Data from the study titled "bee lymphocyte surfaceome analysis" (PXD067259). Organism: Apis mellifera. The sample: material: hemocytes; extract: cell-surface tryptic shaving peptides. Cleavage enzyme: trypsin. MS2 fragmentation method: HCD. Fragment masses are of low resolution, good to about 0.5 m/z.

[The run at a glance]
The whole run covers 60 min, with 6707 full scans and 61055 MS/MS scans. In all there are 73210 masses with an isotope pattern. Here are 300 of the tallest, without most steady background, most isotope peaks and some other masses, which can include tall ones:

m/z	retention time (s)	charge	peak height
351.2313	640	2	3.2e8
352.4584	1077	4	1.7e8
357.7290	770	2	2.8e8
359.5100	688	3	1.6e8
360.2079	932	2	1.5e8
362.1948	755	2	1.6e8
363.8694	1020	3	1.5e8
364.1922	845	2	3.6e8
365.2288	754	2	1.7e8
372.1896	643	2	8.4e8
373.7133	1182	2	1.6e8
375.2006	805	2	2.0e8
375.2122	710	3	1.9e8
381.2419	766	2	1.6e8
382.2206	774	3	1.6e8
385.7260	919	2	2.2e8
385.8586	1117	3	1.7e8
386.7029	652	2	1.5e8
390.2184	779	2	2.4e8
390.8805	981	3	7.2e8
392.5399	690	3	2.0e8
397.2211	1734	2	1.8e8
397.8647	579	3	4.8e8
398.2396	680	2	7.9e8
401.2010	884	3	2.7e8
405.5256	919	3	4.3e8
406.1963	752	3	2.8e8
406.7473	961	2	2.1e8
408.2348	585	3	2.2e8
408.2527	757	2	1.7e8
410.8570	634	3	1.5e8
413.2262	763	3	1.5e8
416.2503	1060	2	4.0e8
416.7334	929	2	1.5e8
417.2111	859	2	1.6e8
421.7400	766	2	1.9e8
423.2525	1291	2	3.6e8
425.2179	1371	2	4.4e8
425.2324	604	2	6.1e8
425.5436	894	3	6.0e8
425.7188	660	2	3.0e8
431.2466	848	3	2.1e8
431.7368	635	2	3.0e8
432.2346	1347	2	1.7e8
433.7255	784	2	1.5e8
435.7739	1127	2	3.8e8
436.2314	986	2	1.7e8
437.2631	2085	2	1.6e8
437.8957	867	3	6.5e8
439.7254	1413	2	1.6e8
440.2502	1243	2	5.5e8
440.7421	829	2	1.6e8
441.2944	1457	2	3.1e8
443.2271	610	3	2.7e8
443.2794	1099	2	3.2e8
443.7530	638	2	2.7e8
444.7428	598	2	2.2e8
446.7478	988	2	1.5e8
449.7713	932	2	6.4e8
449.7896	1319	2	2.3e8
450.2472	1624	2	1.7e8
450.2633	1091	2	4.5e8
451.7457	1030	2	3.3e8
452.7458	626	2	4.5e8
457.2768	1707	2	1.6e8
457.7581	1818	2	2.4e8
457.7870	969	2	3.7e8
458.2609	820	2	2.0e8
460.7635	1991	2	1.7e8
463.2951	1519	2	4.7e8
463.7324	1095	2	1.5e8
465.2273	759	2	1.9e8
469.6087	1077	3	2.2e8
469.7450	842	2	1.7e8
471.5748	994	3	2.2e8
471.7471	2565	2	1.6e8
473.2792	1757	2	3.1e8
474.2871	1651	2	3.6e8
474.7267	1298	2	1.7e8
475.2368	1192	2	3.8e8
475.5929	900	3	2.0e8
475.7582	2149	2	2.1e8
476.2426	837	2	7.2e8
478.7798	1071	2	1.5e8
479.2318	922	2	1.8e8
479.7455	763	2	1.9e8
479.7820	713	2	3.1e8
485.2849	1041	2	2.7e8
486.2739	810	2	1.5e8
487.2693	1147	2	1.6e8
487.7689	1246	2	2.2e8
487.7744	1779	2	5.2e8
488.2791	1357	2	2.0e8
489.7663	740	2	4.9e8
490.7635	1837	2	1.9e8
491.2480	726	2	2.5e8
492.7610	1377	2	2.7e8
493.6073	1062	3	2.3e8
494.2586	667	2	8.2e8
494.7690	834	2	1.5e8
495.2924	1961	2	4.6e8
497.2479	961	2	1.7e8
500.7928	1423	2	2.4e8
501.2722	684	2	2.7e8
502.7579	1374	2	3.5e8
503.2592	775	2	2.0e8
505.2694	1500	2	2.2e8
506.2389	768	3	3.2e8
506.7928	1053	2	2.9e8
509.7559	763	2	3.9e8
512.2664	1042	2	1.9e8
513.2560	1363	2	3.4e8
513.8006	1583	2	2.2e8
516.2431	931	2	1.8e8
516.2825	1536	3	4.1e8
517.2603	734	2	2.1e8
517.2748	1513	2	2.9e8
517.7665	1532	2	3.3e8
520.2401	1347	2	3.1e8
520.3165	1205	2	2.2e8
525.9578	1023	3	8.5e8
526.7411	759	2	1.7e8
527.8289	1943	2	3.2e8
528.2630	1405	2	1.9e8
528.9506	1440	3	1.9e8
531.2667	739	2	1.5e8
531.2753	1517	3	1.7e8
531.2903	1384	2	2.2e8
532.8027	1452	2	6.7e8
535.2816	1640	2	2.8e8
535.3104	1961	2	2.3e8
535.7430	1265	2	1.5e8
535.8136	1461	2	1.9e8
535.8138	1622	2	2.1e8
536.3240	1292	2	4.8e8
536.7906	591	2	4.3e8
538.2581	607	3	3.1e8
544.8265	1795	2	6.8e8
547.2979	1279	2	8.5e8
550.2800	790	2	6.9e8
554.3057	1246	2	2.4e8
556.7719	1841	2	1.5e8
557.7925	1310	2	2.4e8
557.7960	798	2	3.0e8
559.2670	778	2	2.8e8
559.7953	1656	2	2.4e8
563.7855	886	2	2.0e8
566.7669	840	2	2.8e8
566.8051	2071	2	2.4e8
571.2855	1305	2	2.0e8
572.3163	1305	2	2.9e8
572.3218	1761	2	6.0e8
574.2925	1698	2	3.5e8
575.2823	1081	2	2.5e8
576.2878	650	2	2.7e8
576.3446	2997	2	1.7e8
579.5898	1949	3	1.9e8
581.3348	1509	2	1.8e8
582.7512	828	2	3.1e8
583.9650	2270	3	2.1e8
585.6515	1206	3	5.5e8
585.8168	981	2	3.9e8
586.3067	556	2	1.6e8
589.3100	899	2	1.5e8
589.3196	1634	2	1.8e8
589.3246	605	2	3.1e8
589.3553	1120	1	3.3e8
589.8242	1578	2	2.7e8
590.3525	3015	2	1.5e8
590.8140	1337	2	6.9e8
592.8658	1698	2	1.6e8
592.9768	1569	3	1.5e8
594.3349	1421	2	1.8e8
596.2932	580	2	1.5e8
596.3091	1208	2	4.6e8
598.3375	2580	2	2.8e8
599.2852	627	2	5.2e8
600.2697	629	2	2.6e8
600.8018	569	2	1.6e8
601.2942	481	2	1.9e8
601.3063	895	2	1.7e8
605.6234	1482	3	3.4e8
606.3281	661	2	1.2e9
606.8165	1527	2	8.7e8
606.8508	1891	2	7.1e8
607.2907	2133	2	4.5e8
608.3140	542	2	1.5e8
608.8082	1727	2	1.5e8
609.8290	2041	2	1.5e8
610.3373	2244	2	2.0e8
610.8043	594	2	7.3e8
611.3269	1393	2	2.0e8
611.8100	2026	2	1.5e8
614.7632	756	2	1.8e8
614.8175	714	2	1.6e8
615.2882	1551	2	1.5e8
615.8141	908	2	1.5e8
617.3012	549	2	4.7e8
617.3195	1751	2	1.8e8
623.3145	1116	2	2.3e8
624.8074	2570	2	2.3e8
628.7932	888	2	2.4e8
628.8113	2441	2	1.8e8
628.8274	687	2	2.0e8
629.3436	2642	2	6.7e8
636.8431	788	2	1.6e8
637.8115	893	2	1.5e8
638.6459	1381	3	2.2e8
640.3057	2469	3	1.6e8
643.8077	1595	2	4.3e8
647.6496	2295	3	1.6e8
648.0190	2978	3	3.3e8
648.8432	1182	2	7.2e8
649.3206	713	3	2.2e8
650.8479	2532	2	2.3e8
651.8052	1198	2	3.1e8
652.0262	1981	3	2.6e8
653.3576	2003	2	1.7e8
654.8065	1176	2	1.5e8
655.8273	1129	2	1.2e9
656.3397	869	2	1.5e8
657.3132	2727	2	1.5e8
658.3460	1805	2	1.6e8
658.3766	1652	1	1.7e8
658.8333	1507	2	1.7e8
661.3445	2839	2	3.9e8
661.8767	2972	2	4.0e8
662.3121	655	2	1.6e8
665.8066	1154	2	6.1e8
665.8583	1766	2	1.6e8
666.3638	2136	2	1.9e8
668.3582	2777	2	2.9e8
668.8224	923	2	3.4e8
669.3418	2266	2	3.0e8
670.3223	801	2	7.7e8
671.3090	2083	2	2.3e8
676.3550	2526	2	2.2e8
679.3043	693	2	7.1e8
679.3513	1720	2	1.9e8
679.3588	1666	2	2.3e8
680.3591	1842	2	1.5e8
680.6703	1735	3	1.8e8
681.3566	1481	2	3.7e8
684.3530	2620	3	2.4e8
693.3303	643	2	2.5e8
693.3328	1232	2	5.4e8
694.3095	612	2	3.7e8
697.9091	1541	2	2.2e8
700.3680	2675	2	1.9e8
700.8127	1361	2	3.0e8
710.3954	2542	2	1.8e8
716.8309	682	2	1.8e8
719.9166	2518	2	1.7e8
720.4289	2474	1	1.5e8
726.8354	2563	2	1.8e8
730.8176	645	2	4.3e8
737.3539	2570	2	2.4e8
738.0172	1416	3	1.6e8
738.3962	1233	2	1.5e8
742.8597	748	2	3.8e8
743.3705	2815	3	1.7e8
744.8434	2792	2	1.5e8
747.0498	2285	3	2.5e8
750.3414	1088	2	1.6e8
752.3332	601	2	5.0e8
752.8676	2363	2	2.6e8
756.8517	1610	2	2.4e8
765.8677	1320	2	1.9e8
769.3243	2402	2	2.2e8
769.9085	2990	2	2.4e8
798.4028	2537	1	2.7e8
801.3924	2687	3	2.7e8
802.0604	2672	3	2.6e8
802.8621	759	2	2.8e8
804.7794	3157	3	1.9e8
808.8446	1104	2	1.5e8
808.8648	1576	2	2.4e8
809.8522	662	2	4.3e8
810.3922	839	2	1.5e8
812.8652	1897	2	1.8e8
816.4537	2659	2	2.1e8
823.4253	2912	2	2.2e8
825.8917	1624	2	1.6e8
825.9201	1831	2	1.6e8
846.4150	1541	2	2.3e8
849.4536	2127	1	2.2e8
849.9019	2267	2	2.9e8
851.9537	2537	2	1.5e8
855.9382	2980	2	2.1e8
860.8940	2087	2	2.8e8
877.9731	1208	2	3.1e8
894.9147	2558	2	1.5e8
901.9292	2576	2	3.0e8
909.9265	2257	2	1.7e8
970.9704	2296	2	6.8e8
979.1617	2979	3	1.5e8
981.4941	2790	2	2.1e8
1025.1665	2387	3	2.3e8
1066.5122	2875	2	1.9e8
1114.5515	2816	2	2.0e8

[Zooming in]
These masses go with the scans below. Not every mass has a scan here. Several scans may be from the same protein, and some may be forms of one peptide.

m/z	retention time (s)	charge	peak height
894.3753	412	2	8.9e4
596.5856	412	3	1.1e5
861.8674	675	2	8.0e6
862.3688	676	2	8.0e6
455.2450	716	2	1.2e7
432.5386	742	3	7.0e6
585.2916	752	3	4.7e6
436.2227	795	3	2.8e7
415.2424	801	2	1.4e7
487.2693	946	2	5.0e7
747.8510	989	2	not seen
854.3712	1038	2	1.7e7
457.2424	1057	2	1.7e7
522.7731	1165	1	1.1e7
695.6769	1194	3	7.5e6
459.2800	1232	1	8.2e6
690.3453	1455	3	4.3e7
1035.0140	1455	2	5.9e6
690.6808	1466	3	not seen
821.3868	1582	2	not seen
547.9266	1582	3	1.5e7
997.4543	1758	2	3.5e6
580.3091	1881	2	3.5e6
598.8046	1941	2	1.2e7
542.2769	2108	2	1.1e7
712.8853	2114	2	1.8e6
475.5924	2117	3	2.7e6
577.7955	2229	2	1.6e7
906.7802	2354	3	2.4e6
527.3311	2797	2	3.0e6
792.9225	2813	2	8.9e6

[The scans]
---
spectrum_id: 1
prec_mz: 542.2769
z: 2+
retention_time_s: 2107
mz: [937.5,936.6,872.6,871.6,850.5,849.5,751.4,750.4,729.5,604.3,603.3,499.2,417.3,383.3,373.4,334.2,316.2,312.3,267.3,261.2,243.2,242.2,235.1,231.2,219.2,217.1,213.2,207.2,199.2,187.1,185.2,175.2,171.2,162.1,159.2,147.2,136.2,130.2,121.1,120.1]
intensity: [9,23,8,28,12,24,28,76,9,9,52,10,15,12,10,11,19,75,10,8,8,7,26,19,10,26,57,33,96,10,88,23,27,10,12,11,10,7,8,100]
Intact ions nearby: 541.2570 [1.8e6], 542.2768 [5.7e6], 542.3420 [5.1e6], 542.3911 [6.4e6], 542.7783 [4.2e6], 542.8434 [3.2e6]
Fragment assignments: 175.2 is y(1) +R; 417.3 is y(3) +IE; 603.3 is y(5) +GE; 750.4 is y(6) +F; 849.5 is y(7) +V; 936.6 is y(8) +S; 235.1 is b(2) +FS; 334.2 is b(3) +V; 217.1 is b(2)-18; 316.2 is b(3)-18; 207.2 is a(2); 604.3 is y(5)+i; 751.4 is y(6)+i; 850.5 is y(7)+i; 937.5 is y(8)+i
Top hit: FSVFGEIER
Chance of being right: 0.99
Close rivals: -
Protein: Hrp65 protein isoform X1 (726178, A0A7M7M5V9)

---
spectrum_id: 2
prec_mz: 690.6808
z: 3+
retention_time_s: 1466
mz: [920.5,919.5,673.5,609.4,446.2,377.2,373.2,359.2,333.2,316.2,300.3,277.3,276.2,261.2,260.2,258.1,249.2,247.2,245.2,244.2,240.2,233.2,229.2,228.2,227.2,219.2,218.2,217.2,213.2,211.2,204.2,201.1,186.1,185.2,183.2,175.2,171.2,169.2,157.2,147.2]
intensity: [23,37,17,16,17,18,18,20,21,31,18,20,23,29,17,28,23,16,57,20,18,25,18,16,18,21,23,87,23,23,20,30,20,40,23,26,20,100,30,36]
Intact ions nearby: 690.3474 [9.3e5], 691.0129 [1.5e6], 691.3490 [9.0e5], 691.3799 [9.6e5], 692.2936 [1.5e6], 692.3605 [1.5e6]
Fragment assignments: 147.2 is y(1) +K; 276.2 is y(2) +E; 377.2 is y(3) +T; 919.5 is y(8); 245.2 is b(2) +IM; 316.2 is b(3) +A; 258.1 is y(2)-18; 359.2 is y(3)-18; 227.2 is b(2)-18; 217.2 is a(2); 920.5 is y(8)+i
Top hit: IMAISGPTHELPSQETTEK with an M+1 precursor
Chance of being right: 0.80
Close rivals: -
Protein: Hrp65 protein isoform X1 (726178, A0A7M7M5V9), if the peptide is right

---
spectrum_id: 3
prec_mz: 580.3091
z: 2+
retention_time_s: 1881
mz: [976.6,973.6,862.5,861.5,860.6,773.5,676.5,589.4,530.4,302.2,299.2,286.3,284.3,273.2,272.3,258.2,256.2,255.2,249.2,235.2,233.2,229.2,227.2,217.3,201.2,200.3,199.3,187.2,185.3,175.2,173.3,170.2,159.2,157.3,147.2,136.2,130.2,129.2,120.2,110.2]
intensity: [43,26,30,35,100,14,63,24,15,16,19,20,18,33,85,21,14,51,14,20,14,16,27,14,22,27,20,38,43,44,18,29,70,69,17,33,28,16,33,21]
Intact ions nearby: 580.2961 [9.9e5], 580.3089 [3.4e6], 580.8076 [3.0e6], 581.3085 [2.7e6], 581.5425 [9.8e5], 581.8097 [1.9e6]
Fragment assignments: 175.2 is y(1) +R; 530.4 is y(4) +LLE; 773.5 is y(6) +NE; 860.6 is y(7) +S; 973.6 is y(8) +I; 157.3 is y(1)-18; 286.3 is y(2)-18; 272.3 is a(2); 861.5 is y(7)+i
Top hit: WISNELLER
Chance of being right: 0.99
Close rivals: -
Protein: Hrp65 protein isoform X1 (726178, A0A7M7M5V9)

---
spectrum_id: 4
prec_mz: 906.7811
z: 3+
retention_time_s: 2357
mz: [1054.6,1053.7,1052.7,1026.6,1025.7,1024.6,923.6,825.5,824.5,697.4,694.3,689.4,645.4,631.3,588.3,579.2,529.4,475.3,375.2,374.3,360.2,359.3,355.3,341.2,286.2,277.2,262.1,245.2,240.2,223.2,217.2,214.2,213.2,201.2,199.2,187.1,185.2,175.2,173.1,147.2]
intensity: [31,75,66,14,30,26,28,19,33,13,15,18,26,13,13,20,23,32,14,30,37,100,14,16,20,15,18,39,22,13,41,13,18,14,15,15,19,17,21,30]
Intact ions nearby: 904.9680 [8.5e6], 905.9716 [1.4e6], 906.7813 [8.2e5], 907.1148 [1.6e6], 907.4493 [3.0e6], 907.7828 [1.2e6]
Fragment assignments: 147.2 is y(1) +K; 262.1 is y(2) +D; 359.3 is y(3) +P; 579.2 is y(5) +GY; 694.3 is y(6) +D; 173.1 is b(2) +TA; 187.1 is b(4)(2+) +SL; 529.4 is b(5) +R; 824.5 is b(8) +PVV; 923.6 is b(9) +V; 1052.7 is b(10) +E; 245.2 is y(2)-17; 341.2 is y(3)-18; 355.3 is b(4)-18; 1024.6 is a(10); 825.5 is b(8)+i
Top hit: TASLRPVVVEPFEQQDDIDGYPDK
Chance of being right: 0.90
Close rivals: -
Protein: Hrp65 protein isoform X1 (726178, A0A7M7M5V9)

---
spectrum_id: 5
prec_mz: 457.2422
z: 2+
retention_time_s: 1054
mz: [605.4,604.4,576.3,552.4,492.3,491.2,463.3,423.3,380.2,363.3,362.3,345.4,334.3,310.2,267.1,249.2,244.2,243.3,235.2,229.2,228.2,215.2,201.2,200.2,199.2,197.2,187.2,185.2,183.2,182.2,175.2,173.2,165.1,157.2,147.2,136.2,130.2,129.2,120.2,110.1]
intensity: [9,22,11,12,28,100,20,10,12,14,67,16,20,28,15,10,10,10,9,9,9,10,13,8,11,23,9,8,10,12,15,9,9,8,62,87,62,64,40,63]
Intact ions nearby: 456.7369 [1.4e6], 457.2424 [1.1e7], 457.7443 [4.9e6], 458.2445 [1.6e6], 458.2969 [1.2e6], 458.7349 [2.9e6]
Fragment assignments: 147.2 is y(1) +K; 310.2 is y(2) +Y; 423.3 is y(3) +L; 552.4 is y(4) +E; 362.3 is b(3) +(pyro)-QLH; 491.2 is b(4) +E; 604.4 is b(5) +L; 129.2 is y(1)-18; 197.2 is a(2); 334.3 is a(3); 345.4 is y(5)(2+) or b(3)-17; 110.1 is imm. H; 136.2 is imm. Y; 363.3 is b(3)+i; 492.3 is b(4)+i; 605.4 is b(5)+i
Top hit: (pyro)-QLHELYK
Chance of being right: 0.99
Close rivals: -
Protein: Hrp65 protein isoform X1 (726178, A0A7M7M5V9)

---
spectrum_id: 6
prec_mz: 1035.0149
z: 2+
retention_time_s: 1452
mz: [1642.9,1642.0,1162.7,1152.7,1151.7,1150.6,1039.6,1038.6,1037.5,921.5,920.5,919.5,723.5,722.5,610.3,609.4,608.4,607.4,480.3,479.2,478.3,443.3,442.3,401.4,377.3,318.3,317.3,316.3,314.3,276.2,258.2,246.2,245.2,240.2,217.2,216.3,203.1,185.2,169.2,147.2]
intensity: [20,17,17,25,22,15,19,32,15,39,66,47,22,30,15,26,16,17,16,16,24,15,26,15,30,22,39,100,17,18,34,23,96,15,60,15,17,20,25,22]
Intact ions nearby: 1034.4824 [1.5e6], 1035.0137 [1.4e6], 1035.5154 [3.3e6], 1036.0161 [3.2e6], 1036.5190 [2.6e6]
Fragment assignments: 147.2 is y(1) +K; 276.2 is y(2) +E; 377.3 is y(3) +T; 478.3 is y(4) +T; 607.4 is y(5) +E; 919.5 is y(8) +PSQ; 245.2 is b(2) +IM; 316.3 is b(3) +A; 1037.5 is b(10); 1150.6 is b(11) +L; 258.2 is y(2)-18; 217.2 is a(2); 401.4 is a(4)
Top hit: IMAISGPTHELPSQETTEK
Chance of being right: 0.99
Close rivals: -
Protein: Hrp65 protein isoform X1 (726178, A0A7M7M5V9)

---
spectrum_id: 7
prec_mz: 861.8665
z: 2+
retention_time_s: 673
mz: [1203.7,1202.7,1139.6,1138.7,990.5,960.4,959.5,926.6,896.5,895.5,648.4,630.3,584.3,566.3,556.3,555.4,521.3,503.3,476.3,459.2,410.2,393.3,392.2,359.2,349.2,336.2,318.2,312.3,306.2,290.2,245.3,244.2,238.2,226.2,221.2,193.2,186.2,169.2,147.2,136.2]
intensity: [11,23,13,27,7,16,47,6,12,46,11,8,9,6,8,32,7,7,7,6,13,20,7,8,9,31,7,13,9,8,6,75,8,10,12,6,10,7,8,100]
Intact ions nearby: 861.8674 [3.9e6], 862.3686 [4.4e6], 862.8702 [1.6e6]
Fragment assignments: 147.2 is y(1) +K; 244.2 is y(2) +P; 359.2 is y(3) +D; 555.4 is y(5) +PV; 990.5 is y(10); 1202.7 is y(12) +PD; 336.2 is b(3) +DGY; 393.3 is b(4) +G; 521.3 is b(5) +Q; 226.2 is y(2)-18; 318.2 is b(3)-18; 503.3 is b(5)-18; 136.2 is imm. Y; 556.3 is y(5)+i; 1203.7 is y(12)+i
Top hit: DGYGQPDGGSSM(ox)PVDPK
Chance of being right: 0.99
Close rivals: -
Protein: Hrp65 protein isoform X1 (726178, A0A7M7M5V9)

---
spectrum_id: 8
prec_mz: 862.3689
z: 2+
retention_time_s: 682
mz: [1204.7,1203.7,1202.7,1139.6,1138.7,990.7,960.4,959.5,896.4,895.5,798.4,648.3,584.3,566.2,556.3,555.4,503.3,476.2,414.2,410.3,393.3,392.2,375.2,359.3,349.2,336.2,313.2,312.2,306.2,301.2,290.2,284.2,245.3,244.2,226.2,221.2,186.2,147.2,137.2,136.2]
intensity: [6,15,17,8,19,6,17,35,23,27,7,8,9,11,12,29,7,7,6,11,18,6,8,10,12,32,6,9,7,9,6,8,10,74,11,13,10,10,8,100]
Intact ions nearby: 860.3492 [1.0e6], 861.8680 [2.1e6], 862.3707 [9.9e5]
Fragment assignments: 147.2 is y(1) +K; 244.2 is y(2) +P; 359.3 is y(3) +D; 555.4 is y(5) +PV; 990.7 is y(10); 1202.7 is y(12) +PD; 336.2 is b(3) +DGY; 393.3 is b(4) +G; 226.2 is y(2)-18; 375.2 is b(4)-18; 503.3 is b(5)-18; 136.2 is imm. Y; 556.3 is y(5)+i; 1203.7 is y(12)+i
Top hit: DGYGQPDGGSSM(ox)PVDPK with an M+1 precursor
Chance of being right: 0.99
Close rivals: -
Protein: Hrp65 protein isoform X1 (726178, A0A7M7M5V9)

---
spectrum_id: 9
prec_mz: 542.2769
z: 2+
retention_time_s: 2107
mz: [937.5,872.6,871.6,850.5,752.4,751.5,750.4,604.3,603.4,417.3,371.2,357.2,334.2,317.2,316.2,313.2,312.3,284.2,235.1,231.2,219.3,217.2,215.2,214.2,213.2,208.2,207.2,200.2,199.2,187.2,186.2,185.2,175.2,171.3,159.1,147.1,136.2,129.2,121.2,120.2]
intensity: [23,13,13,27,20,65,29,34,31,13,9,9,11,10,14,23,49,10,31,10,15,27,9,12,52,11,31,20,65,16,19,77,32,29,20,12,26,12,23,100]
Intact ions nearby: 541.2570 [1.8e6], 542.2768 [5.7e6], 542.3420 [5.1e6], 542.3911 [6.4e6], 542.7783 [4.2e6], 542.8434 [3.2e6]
The same precursor as scan 1 and at about the same time. Recurring here: that scan's b(2), b(3), y(1), y(3), y(5) and y(6).
Fragment assignments: 175.2 is y(1) +R; 417.3 is y(3) +IE; 603.4 is y(5) +GE; 750.4 is y(6) +F; 235.1 is b(2) +FS; 334.2 is b(3) +V; 217.2 is b(2)-18; 316.2 is b(3)-18; 207.2 is a(2)
Top hit: FSVFGEIER
Chance of being right: 0.99
Close rivals: -
Protein: Hrp65 protein isoform X1 (726178, A0A7M7M5V9)

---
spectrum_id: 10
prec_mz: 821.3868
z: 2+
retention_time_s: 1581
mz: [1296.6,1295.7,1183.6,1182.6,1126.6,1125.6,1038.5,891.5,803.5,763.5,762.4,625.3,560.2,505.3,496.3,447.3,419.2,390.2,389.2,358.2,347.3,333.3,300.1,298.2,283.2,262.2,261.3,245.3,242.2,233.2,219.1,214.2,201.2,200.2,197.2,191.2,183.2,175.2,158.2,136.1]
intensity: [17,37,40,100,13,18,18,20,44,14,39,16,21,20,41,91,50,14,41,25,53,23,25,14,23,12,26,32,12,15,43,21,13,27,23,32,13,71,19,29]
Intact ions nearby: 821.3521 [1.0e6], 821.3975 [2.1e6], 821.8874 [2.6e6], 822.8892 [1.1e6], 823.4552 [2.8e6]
Fragment assignments: 175.2 is y(1) +R; 333.3 is y(3) +GT; 496.3 is y(4) +Y; 625.3 is y(5) +E; 762.4 is y(6) +H; 891.5 is y(7) +E; 1038.5 is y(8) +F; 1125.6 is y(9) +S; 1182.6 is y(10) +G; 1295.7 is y(11) +I; 219.1 is b(2) +FA; 347.3 is b(3) +Q; 158.2 is y(1)-17; 191.2 is a(2); 136.1 is imm. Y; 763.5 is y(6)+i; 1126.6 is y(9)+i; 1183.6 is y(10)+i; 1296.6 is y(11)+i
Top hit: FAQIGSFEHEYGTR
Chance of being right: 0.99
Close rivals: -
Protein: Hrp65 protein isoform X1 (726178, A0A7M7M5V9)

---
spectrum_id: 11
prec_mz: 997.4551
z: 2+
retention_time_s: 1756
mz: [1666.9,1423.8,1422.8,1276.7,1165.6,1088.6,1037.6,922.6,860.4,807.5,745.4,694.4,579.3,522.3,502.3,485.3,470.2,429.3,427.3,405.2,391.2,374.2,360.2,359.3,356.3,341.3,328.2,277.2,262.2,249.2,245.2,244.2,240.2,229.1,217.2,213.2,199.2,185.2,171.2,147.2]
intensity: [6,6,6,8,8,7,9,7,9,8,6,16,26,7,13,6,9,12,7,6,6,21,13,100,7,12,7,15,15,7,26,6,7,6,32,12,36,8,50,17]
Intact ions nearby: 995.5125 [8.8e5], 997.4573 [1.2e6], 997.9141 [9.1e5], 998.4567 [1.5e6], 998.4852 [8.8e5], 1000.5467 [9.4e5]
Compared with scan 4, this peptide measures about 724.43 Da lighter. Shared peaks include scan 4's y(1), y(2), y(3), y(5) and y(6). Shifted by that mass: scan 4's b(9) to 199.2 (b(2) here), b(10) to 328.2 (b(3) here).
Fragment assignments: 147.2 is y(1) +K; 262.2 is y(2) +D; 359.3 is y(3) +P; 522.3 is y(4) +Y; 579.3 is y(5) +G; 694.4 is y(6) +D; 807.5 is y(7) +I; 922.6 is y(8) +D; 1037.6 is y(9) +D; 1165.6 is y(10) +Q; 1422.8 is y(12) +EQ; 1666.9 is y(14) +PF; 199.2 is b(2) +VV; 328.2 is b(3) +E; 244.2 is y(2)-18; 245.2 is y(2)-17; 341.3 is y(3)-18; 1276.7 is y(11)-17; 171.2 is a(2); 360.2 is y(3)+i; 1423.8 is y(12)+i
Top hit: VVEPFEQQDDIDGYPDK
Chance of being right: 0.99
Close rivals: -
Protein: Hrp65 protein isoform X1 (726178, A0A7M7M5V9)

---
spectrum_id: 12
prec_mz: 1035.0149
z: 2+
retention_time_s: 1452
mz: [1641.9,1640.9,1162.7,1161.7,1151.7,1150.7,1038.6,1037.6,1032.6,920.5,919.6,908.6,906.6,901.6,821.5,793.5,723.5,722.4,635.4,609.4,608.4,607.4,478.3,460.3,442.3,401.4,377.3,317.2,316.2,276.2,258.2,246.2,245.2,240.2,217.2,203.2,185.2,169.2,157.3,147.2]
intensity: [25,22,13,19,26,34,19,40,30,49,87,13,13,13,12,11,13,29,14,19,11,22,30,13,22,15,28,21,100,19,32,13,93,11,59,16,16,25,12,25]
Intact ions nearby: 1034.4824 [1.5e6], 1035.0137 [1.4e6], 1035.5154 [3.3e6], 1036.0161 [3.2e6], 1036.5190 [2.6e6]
Same precursor as scan 6 and at about the same time. The peaks in common include that scan's b(10), b(11), y(1), y(2), y(3), y(4), y(5) and y(8).
Fragment assignments: 147.2 is y(1) +K; 276.2 is y(2) +E; 377.3 is y(3) +T; 478.3 is y(4) +T; 607.4 is y(5) +E; 919.6 is y(8) +PSQ; 1032.6 is y(9) +L; 1161.7 is y(10) +E; 1640.9 is y(15); 245.2 is b(2) +IM; 316.2 is b(3) +A; 908.6 is b(9); 1037.6 is b(10) +E; 1150.7 is b(11) +L; 258.2 is y(2)-18; 460.3 is y(4)-18; 901.6 is y(8)-18; 217.2 is a(2); 401.4 is a(4); 608.4 is y(5)+i; 920.5 is y(8)+i; 1038.6 is b(10)+i; 1151.7 is b(11)+i; 1162.7 is y(10)+i; 1641.9 is y(15)+i
Top hit: IMAISGPTHELPSQETTEK
Chance of being right: 0.99
Close rivals: -
Protein: Hrp65 protein isoform X1 (726178, A0A7M7M5V9)

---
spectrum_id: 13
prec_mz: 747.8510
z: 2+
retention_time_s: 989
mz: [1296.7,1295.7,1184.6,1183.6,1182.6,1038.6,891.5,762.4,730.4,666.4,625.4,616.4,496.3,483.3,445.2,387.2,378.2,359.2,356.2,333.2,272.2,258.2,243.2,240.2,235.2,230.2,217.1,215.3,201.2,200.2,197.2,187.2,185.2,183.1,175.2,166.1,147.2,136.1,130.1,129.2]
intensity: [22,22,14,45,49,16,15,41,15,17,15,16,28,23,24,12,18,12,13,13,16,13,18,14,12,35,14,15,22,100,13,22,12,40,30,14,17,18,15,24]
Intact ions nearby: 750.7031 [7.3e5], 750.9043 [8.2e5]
Against scan 10, the neutral mass is about 147.07 Da lighter. The peaks in common include that scan's y(3), y(4), y(5), y(6), y(7), y(8), y(10) and y(11). Shifted by that mass: scan 10's b(3) to 200.2 (b(2) here).
Fragment assignments: 175.2 is y(1) +R; 333.2 is y(3) +GT; 496.3 is y(4) +Y; 625.4 is y(5) +E; 762.4 is y(6) +H; 891.5 is y(7) +E; 1038.6 is y(8) +F; 1182.6 is y(10) +GS; 1295.7 is y(11) +I; 200.2 is b(2) +AQ; 258.2 is y(2)-18; 183.1 is b(2)-17; 136.1 is imm. Y; 1183.6 is y(10)+i; 1296.7 is y(11)+i
Top hit: AQIGSFEHEYGTR
Chance of being right: 0.99
Close rivals: -
Protein: Hrp65 protein isoform X1 (726178, A0A7M7M5V9)

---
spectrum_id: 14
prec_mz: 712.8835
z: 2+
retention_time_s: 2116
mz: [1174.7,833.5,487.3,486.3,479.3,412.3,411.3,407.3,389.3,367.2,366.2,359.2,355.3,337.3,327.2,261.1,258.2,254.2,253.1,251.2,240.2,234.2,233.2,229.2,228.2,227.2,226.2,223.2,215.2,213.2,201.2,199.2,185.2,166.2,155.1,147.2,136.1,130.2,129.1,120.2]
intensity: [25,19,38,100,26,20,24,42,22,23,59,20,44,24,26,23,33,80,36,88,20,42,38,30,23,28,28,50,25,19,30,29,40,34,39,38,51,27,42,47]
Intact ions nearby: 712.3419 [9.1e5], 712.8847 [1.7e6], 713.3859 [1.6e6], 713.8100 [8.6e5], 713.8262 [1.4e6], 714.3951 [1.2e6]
Fragment assignments: 147.2 is y(1) +K; 389.3 is y(3) +IE; 833.5 is y(7); 1174.7 is y(10) +DLL; 251.2 is b(2) +LH; 366.2 is b(3) +D; 479.3 is b(4) +L; 129.1 is y(1)-18; 233.2 is b(2)-18; 223.2 is a(2)
Top hit: LHDLLSIDEIEK
Chance of being right: 0.99
Close rivals: -
Protein: Charged multivesicular body protein 6 (410883, A0A7M7R537)

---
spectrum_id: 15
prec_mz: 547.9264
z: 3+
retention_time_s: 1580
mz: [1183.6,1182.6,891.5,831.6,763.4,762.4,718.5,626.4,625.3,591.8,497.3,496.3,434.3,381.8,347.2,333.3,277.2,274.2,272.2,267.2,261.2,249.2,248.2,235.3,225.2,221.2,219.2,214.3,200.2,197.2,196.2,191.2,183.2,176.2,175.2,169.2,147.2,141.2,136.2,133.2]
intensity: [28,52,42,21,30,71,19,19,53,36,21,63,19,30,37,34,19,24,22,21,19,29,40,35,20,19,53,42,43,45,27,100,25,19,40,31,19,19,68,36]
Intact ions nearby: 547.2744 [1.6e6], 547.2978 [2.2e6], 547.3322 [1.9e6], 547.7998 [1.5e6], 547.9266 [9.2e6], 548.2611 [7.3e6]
Same neutral mass as scan 10, in a different charge state and at about the same time. Shared peaks include scan 10's b(3), y(1), y(3), y(4), y(5), y(6), y(7) and y(10).
Fragment assignments: 175.2 is y(1) +R; 333.3 is y(3) +GT; 496.3 is y(4) +Y; 625.3 is y(5) +E; 762.4 is y(6) +H; 381.8 is y(6)(2+); 891.5 is y(7) +E; 1182.6 is y(10) +GSF; 591.8 is y(10)(2+); 219.2 is b(2) +FA; 347.2 is b(3) +Q; 191.2 is a(2); 136.2 is imm. Y; 497.3 is y(4)+i; 626.4 is y(5)+i; 763.4 is y(6)+i; 1183.6 is y(10)+i
Top hit: FAQIGSFEHEYGTR
Chance of being right: 0.99
Close rivals: -
Protein: Hrp65 protein isoform X1 (726178, A0A7M7M5V9)

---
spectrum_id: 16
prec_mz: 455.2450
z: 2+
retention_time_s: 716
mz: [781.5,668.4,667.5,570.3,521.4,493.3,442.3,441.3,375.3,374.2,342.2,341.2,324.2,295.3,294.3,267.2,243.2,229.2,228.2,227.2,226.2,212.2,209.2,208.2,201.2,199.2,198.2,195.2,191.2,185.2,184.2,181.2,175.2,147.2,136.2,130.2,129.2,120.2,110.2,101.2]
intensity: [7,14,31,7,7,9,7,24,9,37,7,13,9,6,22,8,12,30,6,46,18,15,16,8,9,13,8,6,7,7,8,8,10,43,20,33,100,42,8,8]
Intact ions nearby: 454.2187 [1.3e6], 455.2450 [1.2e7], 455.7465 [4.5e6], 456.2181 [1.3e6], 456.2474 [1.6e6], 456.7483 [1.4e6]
Fragment assignments: 147.2 is y(1) +K; 294.3 is y(2) +F; 441.3 is y(3) +F; 570.3 is y(4) +E; 667.5 is y(5) +P; 781.5 is y(6) +N; 243.2 is b(2) +KN; 129.2 is y(1)-18; 226.2 is b(2)-17; 101.2 is a(1); 120.2 is imm. F; 442.3 is y(3)+i; 668.4 is y(5)+i
Top hit: KNPEFFK
Chance of being right: 0.99
Close rivals: -
Protein: Hrp65 protein isoform X1 (726178, A0A7M7M5V9)

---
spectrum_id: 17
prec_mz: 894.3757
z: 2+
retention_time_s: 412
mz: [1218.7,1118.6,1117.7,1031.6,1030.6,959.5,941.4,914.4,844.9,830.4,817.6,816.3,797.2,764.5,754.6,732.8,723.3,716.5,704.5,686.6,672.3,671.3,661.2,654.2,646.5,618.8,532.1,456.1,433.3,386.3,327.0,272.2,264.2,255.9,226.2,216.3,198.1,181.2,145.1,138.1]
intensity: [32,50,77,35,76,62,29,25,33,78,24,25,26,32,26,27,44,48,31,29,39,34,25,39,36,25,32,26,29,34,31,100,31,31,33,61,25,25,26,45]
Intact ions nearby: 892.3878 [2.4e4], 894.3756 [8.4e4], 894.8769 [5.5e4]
Fragment assignments: 272.2 is y(2) +PR; 386.3 is y(3) +N; 716.5 is y(6) +SNE; 830.4 is y(7) +N; 959.5 is y(8) +E; 1030.6 is y(9) +A; 1117.7 is y(10) +S; 1218.7 is y(11) +T; 456.1 is b(4); 671.3 is b(6) +NT; 654.2 is b(6)-17; 941.4 is b(9)-17 or y(8)-18; 1031.6 is y(9)+i; 1118.6 is y(10)+i
Top hit: (pyro)-QESQNTSAENSNENPR
Chance of being right: 0.99
Close rivals: -
Protein: Hrp65 protein isoform X1 (726178, A0A7M7M5V9)

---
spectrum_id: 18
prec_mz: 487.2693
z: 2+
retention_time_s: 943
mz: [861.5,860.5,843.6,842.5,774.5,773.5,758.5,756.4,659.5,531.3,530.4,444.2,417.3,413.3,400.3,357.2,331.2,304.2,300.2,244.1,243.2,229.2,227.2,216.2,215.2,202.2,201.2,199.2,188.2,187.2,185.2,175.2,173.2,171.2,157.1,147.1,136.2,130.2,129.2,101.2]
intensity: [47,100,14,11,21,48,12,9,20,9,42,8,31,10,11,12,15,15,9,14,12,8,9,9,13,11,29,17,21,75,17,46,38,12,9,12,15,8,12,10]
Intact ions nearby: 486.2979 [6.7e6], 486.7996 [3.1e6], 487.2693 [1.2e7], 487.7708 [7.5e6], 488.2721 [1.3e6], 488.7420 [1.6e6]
Against scan 3, this peptide measures about 186.08 Da lighter. The peaks in common include that scan's y(1), y(4), y(6) and y(7).
Fragment assignments: 175.2 is y(1) +R; 304.2 is y(2) +E; 417.3 is y(3) +L; 530.4 is y(4) +L; 659.5 is y(5) +E; 773.5 is y(6) +N; 860.5 is y(7) +S; 201.2 is b(2) +IS; 444.2 is b(4) +NE; 157.1 is y(1)-18; 400.3 is y(3)-17; 756.4 is y(6)-17; 842.5 is y(7)-18; 173.2 is a(2); 531.3 is y(4)+i; 774.5 is y(6)+i; 861.5 is y(7)+i
Top hit: ISNELLER
Chance of being right: 0.99
Close rivals: -
Protein: Hrp65 protein isoform X1 (726178, A0A7M7M5V9)

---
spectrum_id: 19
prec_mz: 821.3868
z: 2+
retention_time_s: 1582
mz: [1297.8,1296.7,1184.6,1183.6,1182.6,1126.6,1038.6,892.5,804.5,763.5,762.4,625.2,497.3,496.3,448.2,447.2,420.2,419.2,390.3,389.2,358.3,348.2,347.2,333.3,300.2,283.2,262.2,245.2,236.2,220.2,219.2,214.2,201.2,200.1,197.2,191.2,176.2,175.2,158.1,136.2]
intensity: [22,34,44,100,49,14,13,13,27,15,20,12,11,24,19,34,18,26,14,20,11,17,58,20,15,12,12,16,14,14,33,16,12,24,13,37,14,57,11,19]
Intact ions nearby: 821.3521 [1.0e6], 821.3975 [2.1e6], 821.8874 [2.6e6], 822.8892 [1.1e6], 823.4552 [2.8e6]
The same precursor as scan 10 and at about the same time. Shared peaks include that scan's b(3), y(1), y(3), y(4), y(5), y(6), y(8) and y(10).
Fragment assignments: 175.2 is y(1) +R; 333.3 is y(3) +GT; 496.3 is y(4) +Y; 625.2 is y(5) +E; 762.4 is y(6) +H; 1038.6 is y(8) +FE; 1182.6 is y(10) +GS; 219.2 is b(2) +FA; 347.2 is b(3) +Q; 158.1 is y(1)-17; 191.2 is a(2); 136.2 is imm. Y
Top hit: FAQIGSFEHEYGTR
Chance of being right: 0.99
Close rivals: -
Protein: Hrp65 protein isoform X1 (726178, A0A7M7M5V9)

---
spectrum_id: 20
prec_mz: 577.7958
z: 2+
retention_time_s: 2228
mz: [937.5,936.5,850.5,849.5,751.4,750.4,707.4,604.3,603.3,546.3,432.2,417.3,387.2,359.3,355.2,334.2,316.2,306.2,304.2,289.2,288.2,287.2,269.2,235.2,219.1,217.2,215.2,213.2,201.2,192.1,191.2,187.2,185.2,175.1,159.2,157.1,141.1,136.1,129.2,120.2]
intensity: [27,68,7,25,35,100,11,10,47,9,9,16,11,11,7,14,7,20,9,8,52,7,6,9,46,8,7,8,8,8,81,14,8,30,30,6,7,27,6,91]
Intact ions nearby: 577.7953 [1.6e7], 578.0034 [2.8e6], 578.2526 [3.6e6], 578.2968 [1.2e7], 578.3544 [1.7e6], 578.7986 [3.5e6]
Against scan 1, the neutral mass is about 71.04 Da heavier. Recurring here: that scan's y(1), y(3), y(5), y(6), y(7) and y(8). Moved by the same mass: scan 1's b(2) to 306.2 (b(3) here).
Fragment assignments: 175.1 is y(1) +R; 304.2 is y(2) +E; 417.3 is y(3) +I; 546.3 is y(4) +E; 603.3 is y(5) +G; 750.4 is y(6) +F; 849.5 is y(7) +V; 936.5 is y(8) +S; 219.1 is b(2) +AF; 306.2 is b(3) +S; 157.1 is y(1)-18; 287.2 is y(2)-17; 201.2 is b(2)-18; 288.2 is b(3)-18; 387.2 is b(4)-18; 191.2 is a(2); 120.2 is imm. F; 604.3 is y(5)+i; 751.4 is y(6)+i; 850.5 is y(7)+i; 937.5 is y(8)+i
Top hit: AFSVFGEIER
Chance of being right: 0.99
Close rivals: -
Protein: Hrp65 protein isoform X1 (726178, A0A7M7M5V9)

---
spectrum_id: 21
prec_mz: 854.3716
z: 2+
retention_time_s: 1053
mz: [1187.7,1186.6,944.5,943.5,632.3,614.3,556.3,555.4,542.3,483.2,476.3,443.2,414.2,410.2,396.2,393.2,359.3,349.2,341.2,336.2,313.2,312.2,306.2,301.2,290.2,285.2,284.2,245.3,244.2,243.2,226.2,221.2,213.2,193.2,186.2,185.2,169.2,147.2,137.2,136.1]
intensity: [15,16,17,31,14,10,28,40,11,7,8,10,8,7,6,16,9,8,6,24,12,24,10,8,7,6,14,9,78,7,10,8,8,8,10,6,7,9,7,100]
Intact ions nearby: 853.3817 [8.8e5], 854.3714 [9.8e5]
Fragment assignments: 147.2 is y(1) +K; 244.2 is y(2) +P; 359.3 is y(3) +D; 555.4 is y(5) +PV; 1186.6 is y(12); 336.2 is b(3) +DGY; 393.2 is b(4) +G; 226.2 is y(2)-18; 341.2 is y(3)-18; 136.1 is imm. Y; 1187.7 is y(12)+i
Top hit: DGYGQPDGGSSMPVDPK with an M+1 precursor
Chance of being right: 0.90
Close rivals: -
Protein: Hrp65 protein isoform X1 (726178, A0A7M7M5V9)

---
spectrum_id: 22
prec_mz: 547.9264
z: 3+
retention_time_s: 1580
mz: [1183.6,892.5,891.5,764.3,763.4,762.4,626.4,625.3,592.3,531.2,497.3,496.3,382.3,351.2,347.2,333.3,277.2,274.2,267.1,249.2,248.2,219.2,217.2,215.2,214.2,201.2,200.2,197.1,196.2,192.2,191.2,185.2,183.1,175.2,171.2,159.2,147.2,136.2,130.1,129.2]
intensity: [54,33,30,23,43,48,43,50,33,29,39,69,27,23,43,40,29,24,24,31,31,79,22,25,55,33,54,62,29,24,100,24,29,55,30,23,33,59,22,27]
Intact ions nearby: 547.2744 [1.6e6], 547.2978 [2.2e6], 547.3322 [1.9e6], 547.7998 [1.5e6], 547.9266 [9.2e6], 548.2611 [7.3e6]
The same precursor as scan 15 and at about the same time. Recurring here: that scan's b(2), b(3), y(1), y(3), y(4), y(5), y(6) and y(7).
Fragment assignments: 175.2 is y(1) +R; 333.3 is y(3) +GT; 496.3 is y(4) +Y; 625.3 is y(5) +E; 762.4 is y(6) +H; 891.5 is y(7) +E; 219.2 is b(2) +FA; 347.2 is b(3) +Q; 191.2 is a(2); 136.2 is imm. Y
Top hit: FAQIGSFEHEYGTR
Chance of being right: 0.99
Close rivals: -
Protein: Hrp65 protein isoform X1 (726178, A0A7M7M5V9)

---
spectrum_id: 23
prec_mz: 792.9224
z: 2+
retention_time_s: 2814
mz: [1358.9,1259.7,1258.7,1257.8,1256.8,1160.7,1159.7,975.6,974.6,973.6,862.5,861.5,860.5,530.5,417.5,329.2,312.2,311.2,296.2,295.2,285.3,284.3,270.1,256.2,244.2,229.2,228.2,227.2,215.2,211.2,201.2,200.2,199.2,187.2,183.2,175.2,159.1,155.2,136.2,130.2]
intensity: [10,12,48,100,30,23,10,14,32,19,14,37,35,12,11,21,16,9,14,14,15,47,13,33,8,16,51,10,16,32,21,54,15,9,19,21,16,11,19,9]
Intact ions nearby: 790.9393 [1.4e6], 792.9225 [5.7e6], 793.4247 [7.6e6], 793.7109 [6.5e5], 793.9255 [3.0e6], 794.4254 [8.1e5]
Relative to scan 3, the neutral mass is about 425.23 Da heavier. The peaks in common include scan 3's y(1), y(4), y(7) and y(8).
Fragment assignments: 175.2 is y(1) +R; 417.5 is y(3) +LE; 530.5 is y(4) +L; 860.5 is y(7) +SNE; 973.6 is y(8) +I; 1159.7 is y(9) +W; 1256.8 is y(10) +P; 228.2 is b(2) +NL; 329.2 is b(3) +T; 211.2 is b(2)-17; 311.2 is b(3)-18; 312.2 is b(3)-17; 200.2 is a(2); 159.1 is imm. W
Top hit: NLTPWISNELLER
Chance of being right: 0.99
Close rivals: -
Protein: Hrp65 protein isoform X1 (726178, A0A7M7M5V9)

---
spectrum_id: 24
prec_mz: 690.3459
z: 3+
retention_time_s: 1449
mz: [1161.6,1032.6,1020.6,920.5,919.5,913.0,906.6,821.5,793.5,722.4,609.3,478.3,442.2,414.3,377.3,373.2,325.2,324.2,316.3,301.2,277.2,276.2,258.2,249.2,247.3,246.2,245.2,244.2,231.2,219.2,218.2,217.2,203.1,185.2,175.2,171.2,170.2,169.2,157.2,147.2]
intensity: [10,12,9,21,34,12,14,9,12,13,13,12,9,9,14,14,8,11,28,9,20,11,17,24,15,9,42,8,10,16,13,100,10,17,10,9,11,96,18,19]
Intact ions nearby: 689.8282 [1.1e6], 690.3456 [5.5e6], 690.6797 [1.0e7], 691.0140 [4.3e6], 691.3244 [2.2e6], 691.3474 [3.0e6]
The same neutral mass as scan 6, at another charge and at about the same time. Recurring here: that scan's b(2), b(3), y(1), y(2), y(3), y(4) and y(8).
Fragment assignments: 147.2 is y(1) +K; 276.2 is y(2) +E; 377.3 is y(3) +T; 478.3 is y(4) +T; 919.5 is y(8); 1032.6 is y(9) +L; 1161.6 is y(10) +E; 913.0 is y(17)(2+); 609.3 is y(17)(3+); 245.2 is b(2) +IM; 316.3 is b(3) +A; 258.2 is y(2)-18; 217.2 is a(2); 920.5 is y(8)+i
Top hit: IMAISGPTHELPSQETTEK
Chance of being right: 0.99
Close rivals: -
Protein: Hrp65 protein isoform X1 (726178, A0A7M7M5V9)

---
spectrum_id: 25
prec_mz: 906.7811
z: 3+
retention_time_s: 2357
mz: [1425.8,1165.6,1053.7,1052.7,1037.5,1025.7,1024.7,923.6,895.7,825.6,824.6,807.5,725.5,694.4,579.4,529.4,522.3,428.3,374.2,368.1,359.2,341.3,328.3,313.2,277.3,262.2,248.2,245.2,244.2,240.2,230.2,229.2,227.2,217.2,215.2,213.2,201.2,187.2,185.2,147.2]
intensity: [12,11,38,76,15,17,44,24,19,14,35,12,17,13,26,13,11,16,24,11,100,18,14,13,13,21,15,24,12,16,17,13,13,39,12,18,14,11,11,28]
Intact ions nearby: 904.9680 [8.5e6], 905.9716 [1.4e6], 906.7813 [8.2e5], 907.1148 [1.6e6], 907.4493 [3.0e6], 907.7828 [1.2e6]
Same precursor as scan 4 and at about the same time. The peaks in common include that scan's b(8), b(9), b(10), y(1), y(2), y(3), y(5) and y(6).
Fragment assignments: 147.2 is y(1) +K; 262.2 is y(2) +D; 359.2 is y(3) +P; 522.3 is y(4) +Y; 579.4 is y(5) +G; 694.4 is y(6) +D; 807.5 is y(7) +I; 1037.5 is y(9) +DD; 1165.6 is y(10) +Q; 187.2 is b(4)(2+); 529.4 is b(5) +R; 725.5 is b(7) +PV; 824.6 is b(8) +V; 923.6 is b(9) +V; 1052.7 is b(10) +E; 1425.8 is b(13) +PFE; 244.2 is y(2)-18; 245.2 is y(2)-17; 341.3 is y(3)-18; 895.7 is a(9); 1024.7 is a(10); 825.6 is b(8)+i; 1053.7 is b(10)+i
Top hit: TASLRPVVVEPFEQQDDIDGYPDK
Chance of being right: 0.99
Close rivals: -
Protein: Hrp65 protein isoform X1 (726178, A0A7M7M5V9)

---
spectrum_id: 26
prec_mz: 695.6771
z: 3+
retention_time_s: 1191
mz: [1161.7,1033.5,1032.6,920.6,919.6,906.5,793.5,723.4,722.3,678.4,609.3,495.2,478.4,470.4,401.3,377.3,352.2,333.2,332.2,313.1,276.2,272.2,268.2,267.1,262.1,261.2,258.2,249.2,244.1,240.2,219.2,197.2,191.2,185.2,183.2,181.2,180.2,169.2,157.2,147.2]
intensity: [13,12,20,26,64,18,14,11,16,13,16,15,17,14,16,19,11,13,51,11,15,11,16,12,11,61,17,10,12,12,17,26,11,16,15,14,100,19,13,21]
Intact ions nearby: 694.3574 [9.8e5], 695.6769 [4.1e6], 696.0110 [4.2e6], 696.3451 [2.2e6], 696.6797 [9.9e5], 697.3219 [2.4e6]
Against scan 24, the neutral mass is about 15.99 Da heavier. Shared peaks include that scan's y(1), y(2), y(3), y(4), y(8), y(9), y(10) and y(17)(3+). Shifted by that mass: that scan's b(2) to 261.2, b(3) to 332.2.
Fragment assignments: 147.2 is y(1) +K; 276.2 is y(2) +E; 377.3 is y(3) +T; 478.4 is y(4) +T; 919.6 is y(8); 1032.6 is y(9) +L; 1161.7 is y(10) +E; 609.3 is y(17)(3+); 261.2 is b(2) +IM(ox); 332.2 is b(3) +A; 258.2 is y(2)-18; 906.5 is b(9)-18; 920.6 is y(8)+i; 1033.5 is y(9)+i
Top hit: IM(ox)AISGPTHELPSQETTEK
Chance of being right: 0.99
Close rivals: -
Protein: Hrp65 protein isoform X1 (726178, A0A7M7M5V9)

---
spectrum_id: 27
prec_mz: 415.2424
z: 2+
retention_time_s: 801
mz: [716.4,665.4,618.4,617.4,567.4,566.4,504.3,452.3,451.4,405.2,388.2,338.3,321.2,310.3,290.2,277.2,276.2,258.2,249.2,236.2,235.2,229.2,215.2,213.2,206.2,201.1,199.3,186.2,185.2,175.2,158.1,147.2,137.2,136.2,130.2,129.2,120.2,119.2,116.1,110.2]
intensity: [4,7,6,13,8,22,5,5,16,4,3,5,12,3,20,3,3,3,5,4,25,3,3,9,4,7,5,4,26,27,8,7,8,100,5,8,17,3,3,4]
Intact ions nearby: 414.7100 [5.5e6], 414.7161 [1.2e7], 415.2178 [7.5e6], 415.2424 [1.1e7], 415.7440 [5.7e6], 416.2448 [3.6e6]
Fragment assignments: 175.2 is y(1) +R; 290.2 is y(2) +D; 405.2 is y(3) +D; 504.3 is y(4) +V; 617.4 is y(5) +I; 716.4 is y(6) +V; 213.2 is b(2) +IV; 158.1 is y(1)-17; 388.2 is y(3)-17; 185.2 is a(2); 618.4 is y(5)+i
Top hit: IVIVDDR
Chance of being right: 0.99
Close rivals: -
Protein: Hrp65 protein isoform X1 (726178, A0A7M7M5V9)

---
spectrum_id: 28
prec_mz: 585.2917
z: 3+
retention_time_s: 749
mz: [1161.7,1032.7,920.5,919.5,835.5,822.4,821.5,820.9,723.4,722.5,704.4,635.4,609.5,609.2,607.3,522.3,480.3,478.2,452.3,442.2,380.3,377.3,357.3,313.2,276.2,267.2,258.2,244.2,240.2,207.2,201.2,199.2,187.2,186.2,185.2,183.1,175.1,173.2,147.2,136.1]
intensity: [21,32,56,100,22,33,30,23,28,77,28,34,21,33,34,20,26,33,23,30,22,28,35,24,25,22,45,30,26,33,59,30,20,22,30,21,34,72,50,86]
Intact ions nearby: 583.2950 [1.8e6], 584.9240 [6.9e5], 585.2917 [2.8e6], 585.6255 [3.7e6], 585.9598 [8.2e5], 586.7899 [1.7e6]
Against scan 6, this peptide measures about 315.16 Da lighter. Recurring here: scan 6's y(1), y(2), y(3), y(4), y(5) and y(8). Shifted by that mass: scan 6's b(10) to 722.5 (b(7) here), b(11) to 835.5 (b(8) here).
Fragment assignments: 147.2 is y(1) +K; 276.2 is y(2) +E; 377.3 is y(3) +T; 478.2 is y(4) +T; 607.3 is y(5) +E; 822.4 is y(7) +SQ; 919.5 is y(8) +P; 1032.7 is y(9) +L; 1161.7 is y(10) +E; 820.9 is y(15)(2+); 201.2 is b(2) +IS; 258.2 is b(3) +G; 722.5 is b(7); 835.5 is b(8) +L; 183.1 is b(2)-18; 240.2 is b(3)-18; 704.4 is b(7)-18; 173.2 is a(2); 723.4 is b(7)+i; 920.5 is y(8)+i
Top hit: ISGPTHELPSQETTEK
Chance of being right: 0.99
Close rivals: -
Protein: Hrp65 protein isoform X1 (726178, A0A7M7M5V9)

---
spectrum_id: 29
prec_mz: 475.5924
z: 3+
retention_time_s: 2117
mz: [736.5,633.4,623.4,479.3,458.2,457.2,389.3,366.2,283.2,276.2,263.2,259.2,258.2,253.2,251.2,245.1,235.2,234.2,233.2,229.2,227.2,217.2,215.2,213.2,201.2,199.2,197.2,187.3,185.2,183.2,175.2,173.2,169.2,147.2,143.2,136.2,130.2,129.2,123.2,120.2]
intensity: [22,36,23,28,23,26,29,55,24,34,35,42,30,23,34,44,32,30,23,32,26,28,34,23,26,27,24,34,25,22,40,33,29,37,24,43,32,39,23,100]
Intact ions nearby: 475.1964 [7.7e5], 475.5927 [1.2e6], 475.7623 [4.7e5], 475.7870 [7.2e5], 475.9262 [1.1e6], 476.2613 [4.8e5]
Same neutral mass as scan 14, at another charge and at about the same time. Shared peaks include scan 14's b(2), b(3), b(4), y(1) and y(3).
Fragment assignments: 147.2 is y(1) +K; 276.2 is y(2) +E; 389.3 is y(3) +I; 633.4 is y(5) +DE; 251.2 is b(2) +LH; 366.2 is b(3) +D; 479.3 is b(4) +L; 129.2 is y(1)-18; 233.2 is b(2)-18
Top hit: LHDLLSIDEIEK
Chance of being right: 0.99
Close rivals: -
Protein: Charged multivesicular body protein 6 (410883, A0A7M7R537)

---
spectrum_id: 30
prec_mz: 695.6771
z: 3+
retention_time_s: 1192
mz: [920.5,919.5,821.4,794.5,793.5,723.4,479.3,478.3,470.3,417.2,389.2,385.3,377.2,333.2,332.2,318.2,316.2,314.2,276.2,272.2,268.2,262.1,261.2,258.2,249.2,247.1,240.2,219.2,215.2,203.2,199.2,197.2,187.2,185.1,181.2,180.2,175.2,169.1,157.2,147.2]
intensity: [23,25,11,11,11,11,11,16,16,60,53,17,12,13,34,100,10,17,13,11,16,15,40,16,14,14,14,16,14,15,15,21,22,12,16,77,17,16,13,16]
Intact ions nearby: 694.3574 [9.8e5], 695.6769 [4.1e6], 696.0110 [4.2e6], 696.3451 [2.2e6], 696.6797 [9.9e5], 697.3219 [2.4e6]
The same precursor as scan 26 and at about the same time. The peaks in common include scan 26's b(2), b(3), y(1), y(2), y(3), y(4) and y(8).
Fragment assignments: 147.2 is y(1) +K; 276.2 is y(2) +E; 377.2 is y(3) +T; 478.3 is y(4) +T; 919.5 is y(8); 261.2 is b(2) +IM(ox); 332.2 is b(3) +A; 258.2 is y(2)-18; 314.2 is b(3)-18
Top hit: IM(ox)AISGPTHELPSQETTEK
Chance of being right: 0.90
Close rivals: -
Protein: Hrp65 protein isoform X1 (726178, A0A7M7M5V9)

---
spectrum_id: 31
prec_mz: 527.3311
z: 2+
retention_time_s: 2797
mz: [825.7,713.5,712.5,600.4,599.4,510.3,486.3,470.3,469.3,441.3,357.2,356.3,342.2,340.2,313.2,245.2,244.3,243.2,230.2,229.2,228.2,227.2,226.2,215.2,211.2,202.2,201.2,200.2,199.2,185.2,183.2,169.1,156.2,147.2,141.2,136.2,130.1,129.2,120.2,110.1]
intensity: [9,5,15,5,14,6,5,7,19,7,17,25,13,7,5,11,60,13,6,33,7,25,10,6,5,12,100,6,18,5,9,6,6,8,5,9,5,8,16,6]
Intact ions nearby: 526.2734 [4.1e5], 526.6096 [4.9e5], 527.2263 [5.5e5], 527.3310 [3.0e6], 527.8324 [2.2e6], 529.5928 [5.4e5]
Fragment assignments: 147.2 is y(1) +K; 244.3 is y(2) +P; 486.3 is y(4) +EI; 599.4 is y(5) +L; 712.5 is y(6) +L; 825.7 is y(7) +I; 229.2 is b(2) +DI; 342.2 is b(3) +I; 129.2 is y(1)-18; 226.2 is y(2)-18; 227.2 is y(2)-17; 340.2 is y(3)-17; 469.3 is y(4)-17; 211.2 is b(2)-18; 201.2 is a(2); 470.3 is y(4)-17+i; 600.4 is y(5)+i; 713.5 is y(6)+i
Top hit: DIILLEIPK
Chance of being right: 0.99
Close rivals: -
Protein: Charged multivesicular body protein 6 (410883, A0A7M7R537)

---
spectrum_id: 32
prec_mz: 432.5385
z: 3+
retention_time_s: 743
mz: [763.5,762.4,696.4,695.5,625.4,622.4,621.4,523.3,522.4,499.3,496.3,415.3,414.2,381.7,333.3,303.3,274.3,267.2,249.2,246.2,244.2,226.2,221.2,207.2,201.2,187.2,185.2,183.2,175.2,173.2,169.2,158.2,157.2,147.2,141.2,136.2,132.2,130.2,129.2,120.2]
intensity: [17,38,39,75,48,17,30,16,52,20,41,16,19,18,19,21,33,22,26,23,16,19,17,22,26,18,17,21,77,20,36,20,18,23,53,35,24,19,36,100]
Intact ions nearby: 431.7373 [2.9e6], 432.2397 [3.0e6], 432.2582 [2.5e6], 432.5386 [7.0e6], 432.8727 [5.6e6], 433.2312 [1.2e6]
Compared with scan 13, the neutral mass is about 199.09 Da lighter. Shared peaks include scan 13's y(1), y(3), y(4), y(5) and y(6).
Fragment assignments: 175.2 is y(1) +R; 333.3 is y(3) +GT; 496.3 is y(4) +Y; 625.4 is y(5) +E; 762.4 is y(6) +H; 381.7 is y(6)(2+); 157.2 is y(1)-18; 158.2 is y(1)-17; 120.2 is imm. F; 136.2 is imm. Y; 763.5 is y(6)+i
Top hit: IGSFEHEYGTR
Chance of being right: 0.99
Close rivals: -
Protein: Hrp65 protein isoform X1 (726178, A0A7M7M5V9)

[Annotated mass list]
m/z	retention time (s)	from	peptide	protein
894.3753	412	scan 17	(pyro)-QESQNTSAENSNENPR	Hrp65 protein isoform X1 (A0A7M7M5V9)
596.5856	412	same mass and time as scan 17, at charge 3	(pyro)-QESQNTSAENSNENPR	Hrp65 protein isoform X1 (A0A7M7M5V9)
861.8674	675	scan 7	DGYGQPDGGSSM(ox)PVDPK	Hrp65 protein isoform X1 (A0A7M7M5V9)
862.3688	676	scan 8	DGYGQPDGGSSM(ox)PVDPK with an M+1 precursor	Hrp65 protein isoform X1 (A0A7M7M5V9)
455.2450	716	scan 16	KNPEFFK	Hrp65 protein isoform X1 (A0A7M7M5V9)
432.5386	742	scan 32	IGSFEHEYGTR	Hrp65 protein isoform X1 (A0A7M7M5V9)
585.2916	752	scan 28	ISGPTHELPSQETTEK	Hrp65 protein isoform X1 (A0A7M7M5V9)
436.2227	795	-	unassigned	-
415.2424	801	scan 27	IVIVDDR	Hrp65 protein isoform X1 (A0A7M7M5V9)
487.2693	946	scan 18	ISNELLER	Hrp65 protein isoform X1 (A0A7M7M5V9)
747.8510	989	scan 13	AQIGSFEHEYGTR	Hrp65 protein isoform X1 (A0A7M7M5V9)
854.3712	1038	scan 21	DGYGQPDGGSSMPVDPK with an M+1 precursor	Hrp65 protein isoform X1 (A0A7M7M5V9)
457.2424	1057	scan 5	(pyro)-QLHELYK	Hrp65 protein isoform X1 (A0A7M7M5V9)
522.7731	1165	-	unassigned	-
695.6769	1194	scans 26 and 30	IM(ox)AISGPTHELPSQETTEK	Hrp65 protein isoform X1 (A0A7M7M5V9)
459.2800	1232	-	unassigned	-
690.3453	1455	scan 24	IMAISGPTHELPSQETTEK	Hrp65 protein isoform X1 (A0A7M7M5V9)
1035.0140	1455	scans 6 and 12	IMAISGPTHELPSQETTEK	Hrp65 protein isoform X1 (A0A7M7M5V9)
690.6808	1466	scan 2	IMAISGPTHELPSQETTEK with an M+1 precursor (uncertain)	Hrp65 protein isoform X1 (A0A7M7M5V9), if the peptide is right
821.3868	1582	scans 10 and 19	FAQIGSFEHEYGTR	Hrp65 protein isoform X1 (A0A7M7M5V9)
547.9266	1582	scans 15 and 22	FAQIGSFEHEYGTR	Hrp65 protein isoform X1 (A0A7M7M5V9)
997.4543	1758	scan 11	VVEPFEQQDDIDGYPDK	Hrp65 protein isoform X1 (A0A7M7M5V9)
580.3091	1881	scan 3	WISNELLER	Hrp65 protein isoform X1 (A0A7M7M5V9)
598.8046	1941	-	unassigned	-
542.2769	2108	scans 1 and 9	FSVFGEIER	Hrp65 protein isoform X1 (A0A7M7M5V9)
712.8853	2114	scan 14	LHDLLSIDEIEK	Charged multivesicular body protein 6 (A0A7M7R537)
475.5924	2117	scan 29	LHDLLSIDEIEK	Charged multivesicular body protein 6 (A0A7M7R537)
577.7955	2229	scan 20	AFSVFGEIER	Hrp65 protein isoform X1 (A0A7M7M5V9)
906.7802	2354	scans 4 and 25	TASLRPVVVEPFEQQDDIDGYPDK	Hrp65 protein isoform X1 (A0A7M7M5V9)
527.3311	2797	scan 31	DIILLEIPK	Charged multivesicular body protein 6 (A0A7M7R537)
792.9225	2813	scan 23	NLTPWISNELLER	Hrp65 protein isoform X1 (A0A7M7M5V9)

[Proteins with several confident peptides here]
- Scans 1, 3, 4, 5, 6, 7, 8, 9, 10, 11, 12, 13, 15, 16, 17, 18, 19, 20, 21, 22, 23, 24, 25, 26, 27, 28, 30 and 32: 17 peptides of Hrp65 protein isoform X1 (726178, A0A7M7M5V9). These scans cover residues 11-26, 126-144, 230-252, 254-260, 292-315, 320-326, 334-347, 350-356 and 489-505 of its 571 residues. Scan 2 may belong here too.
- Scans 14, 29 and 31: 2 peptides of Charged multivesicular body protein 6 (410883, A0A7M7R537). These scans cover residues 115-126 and 179-187 of its 209 residues.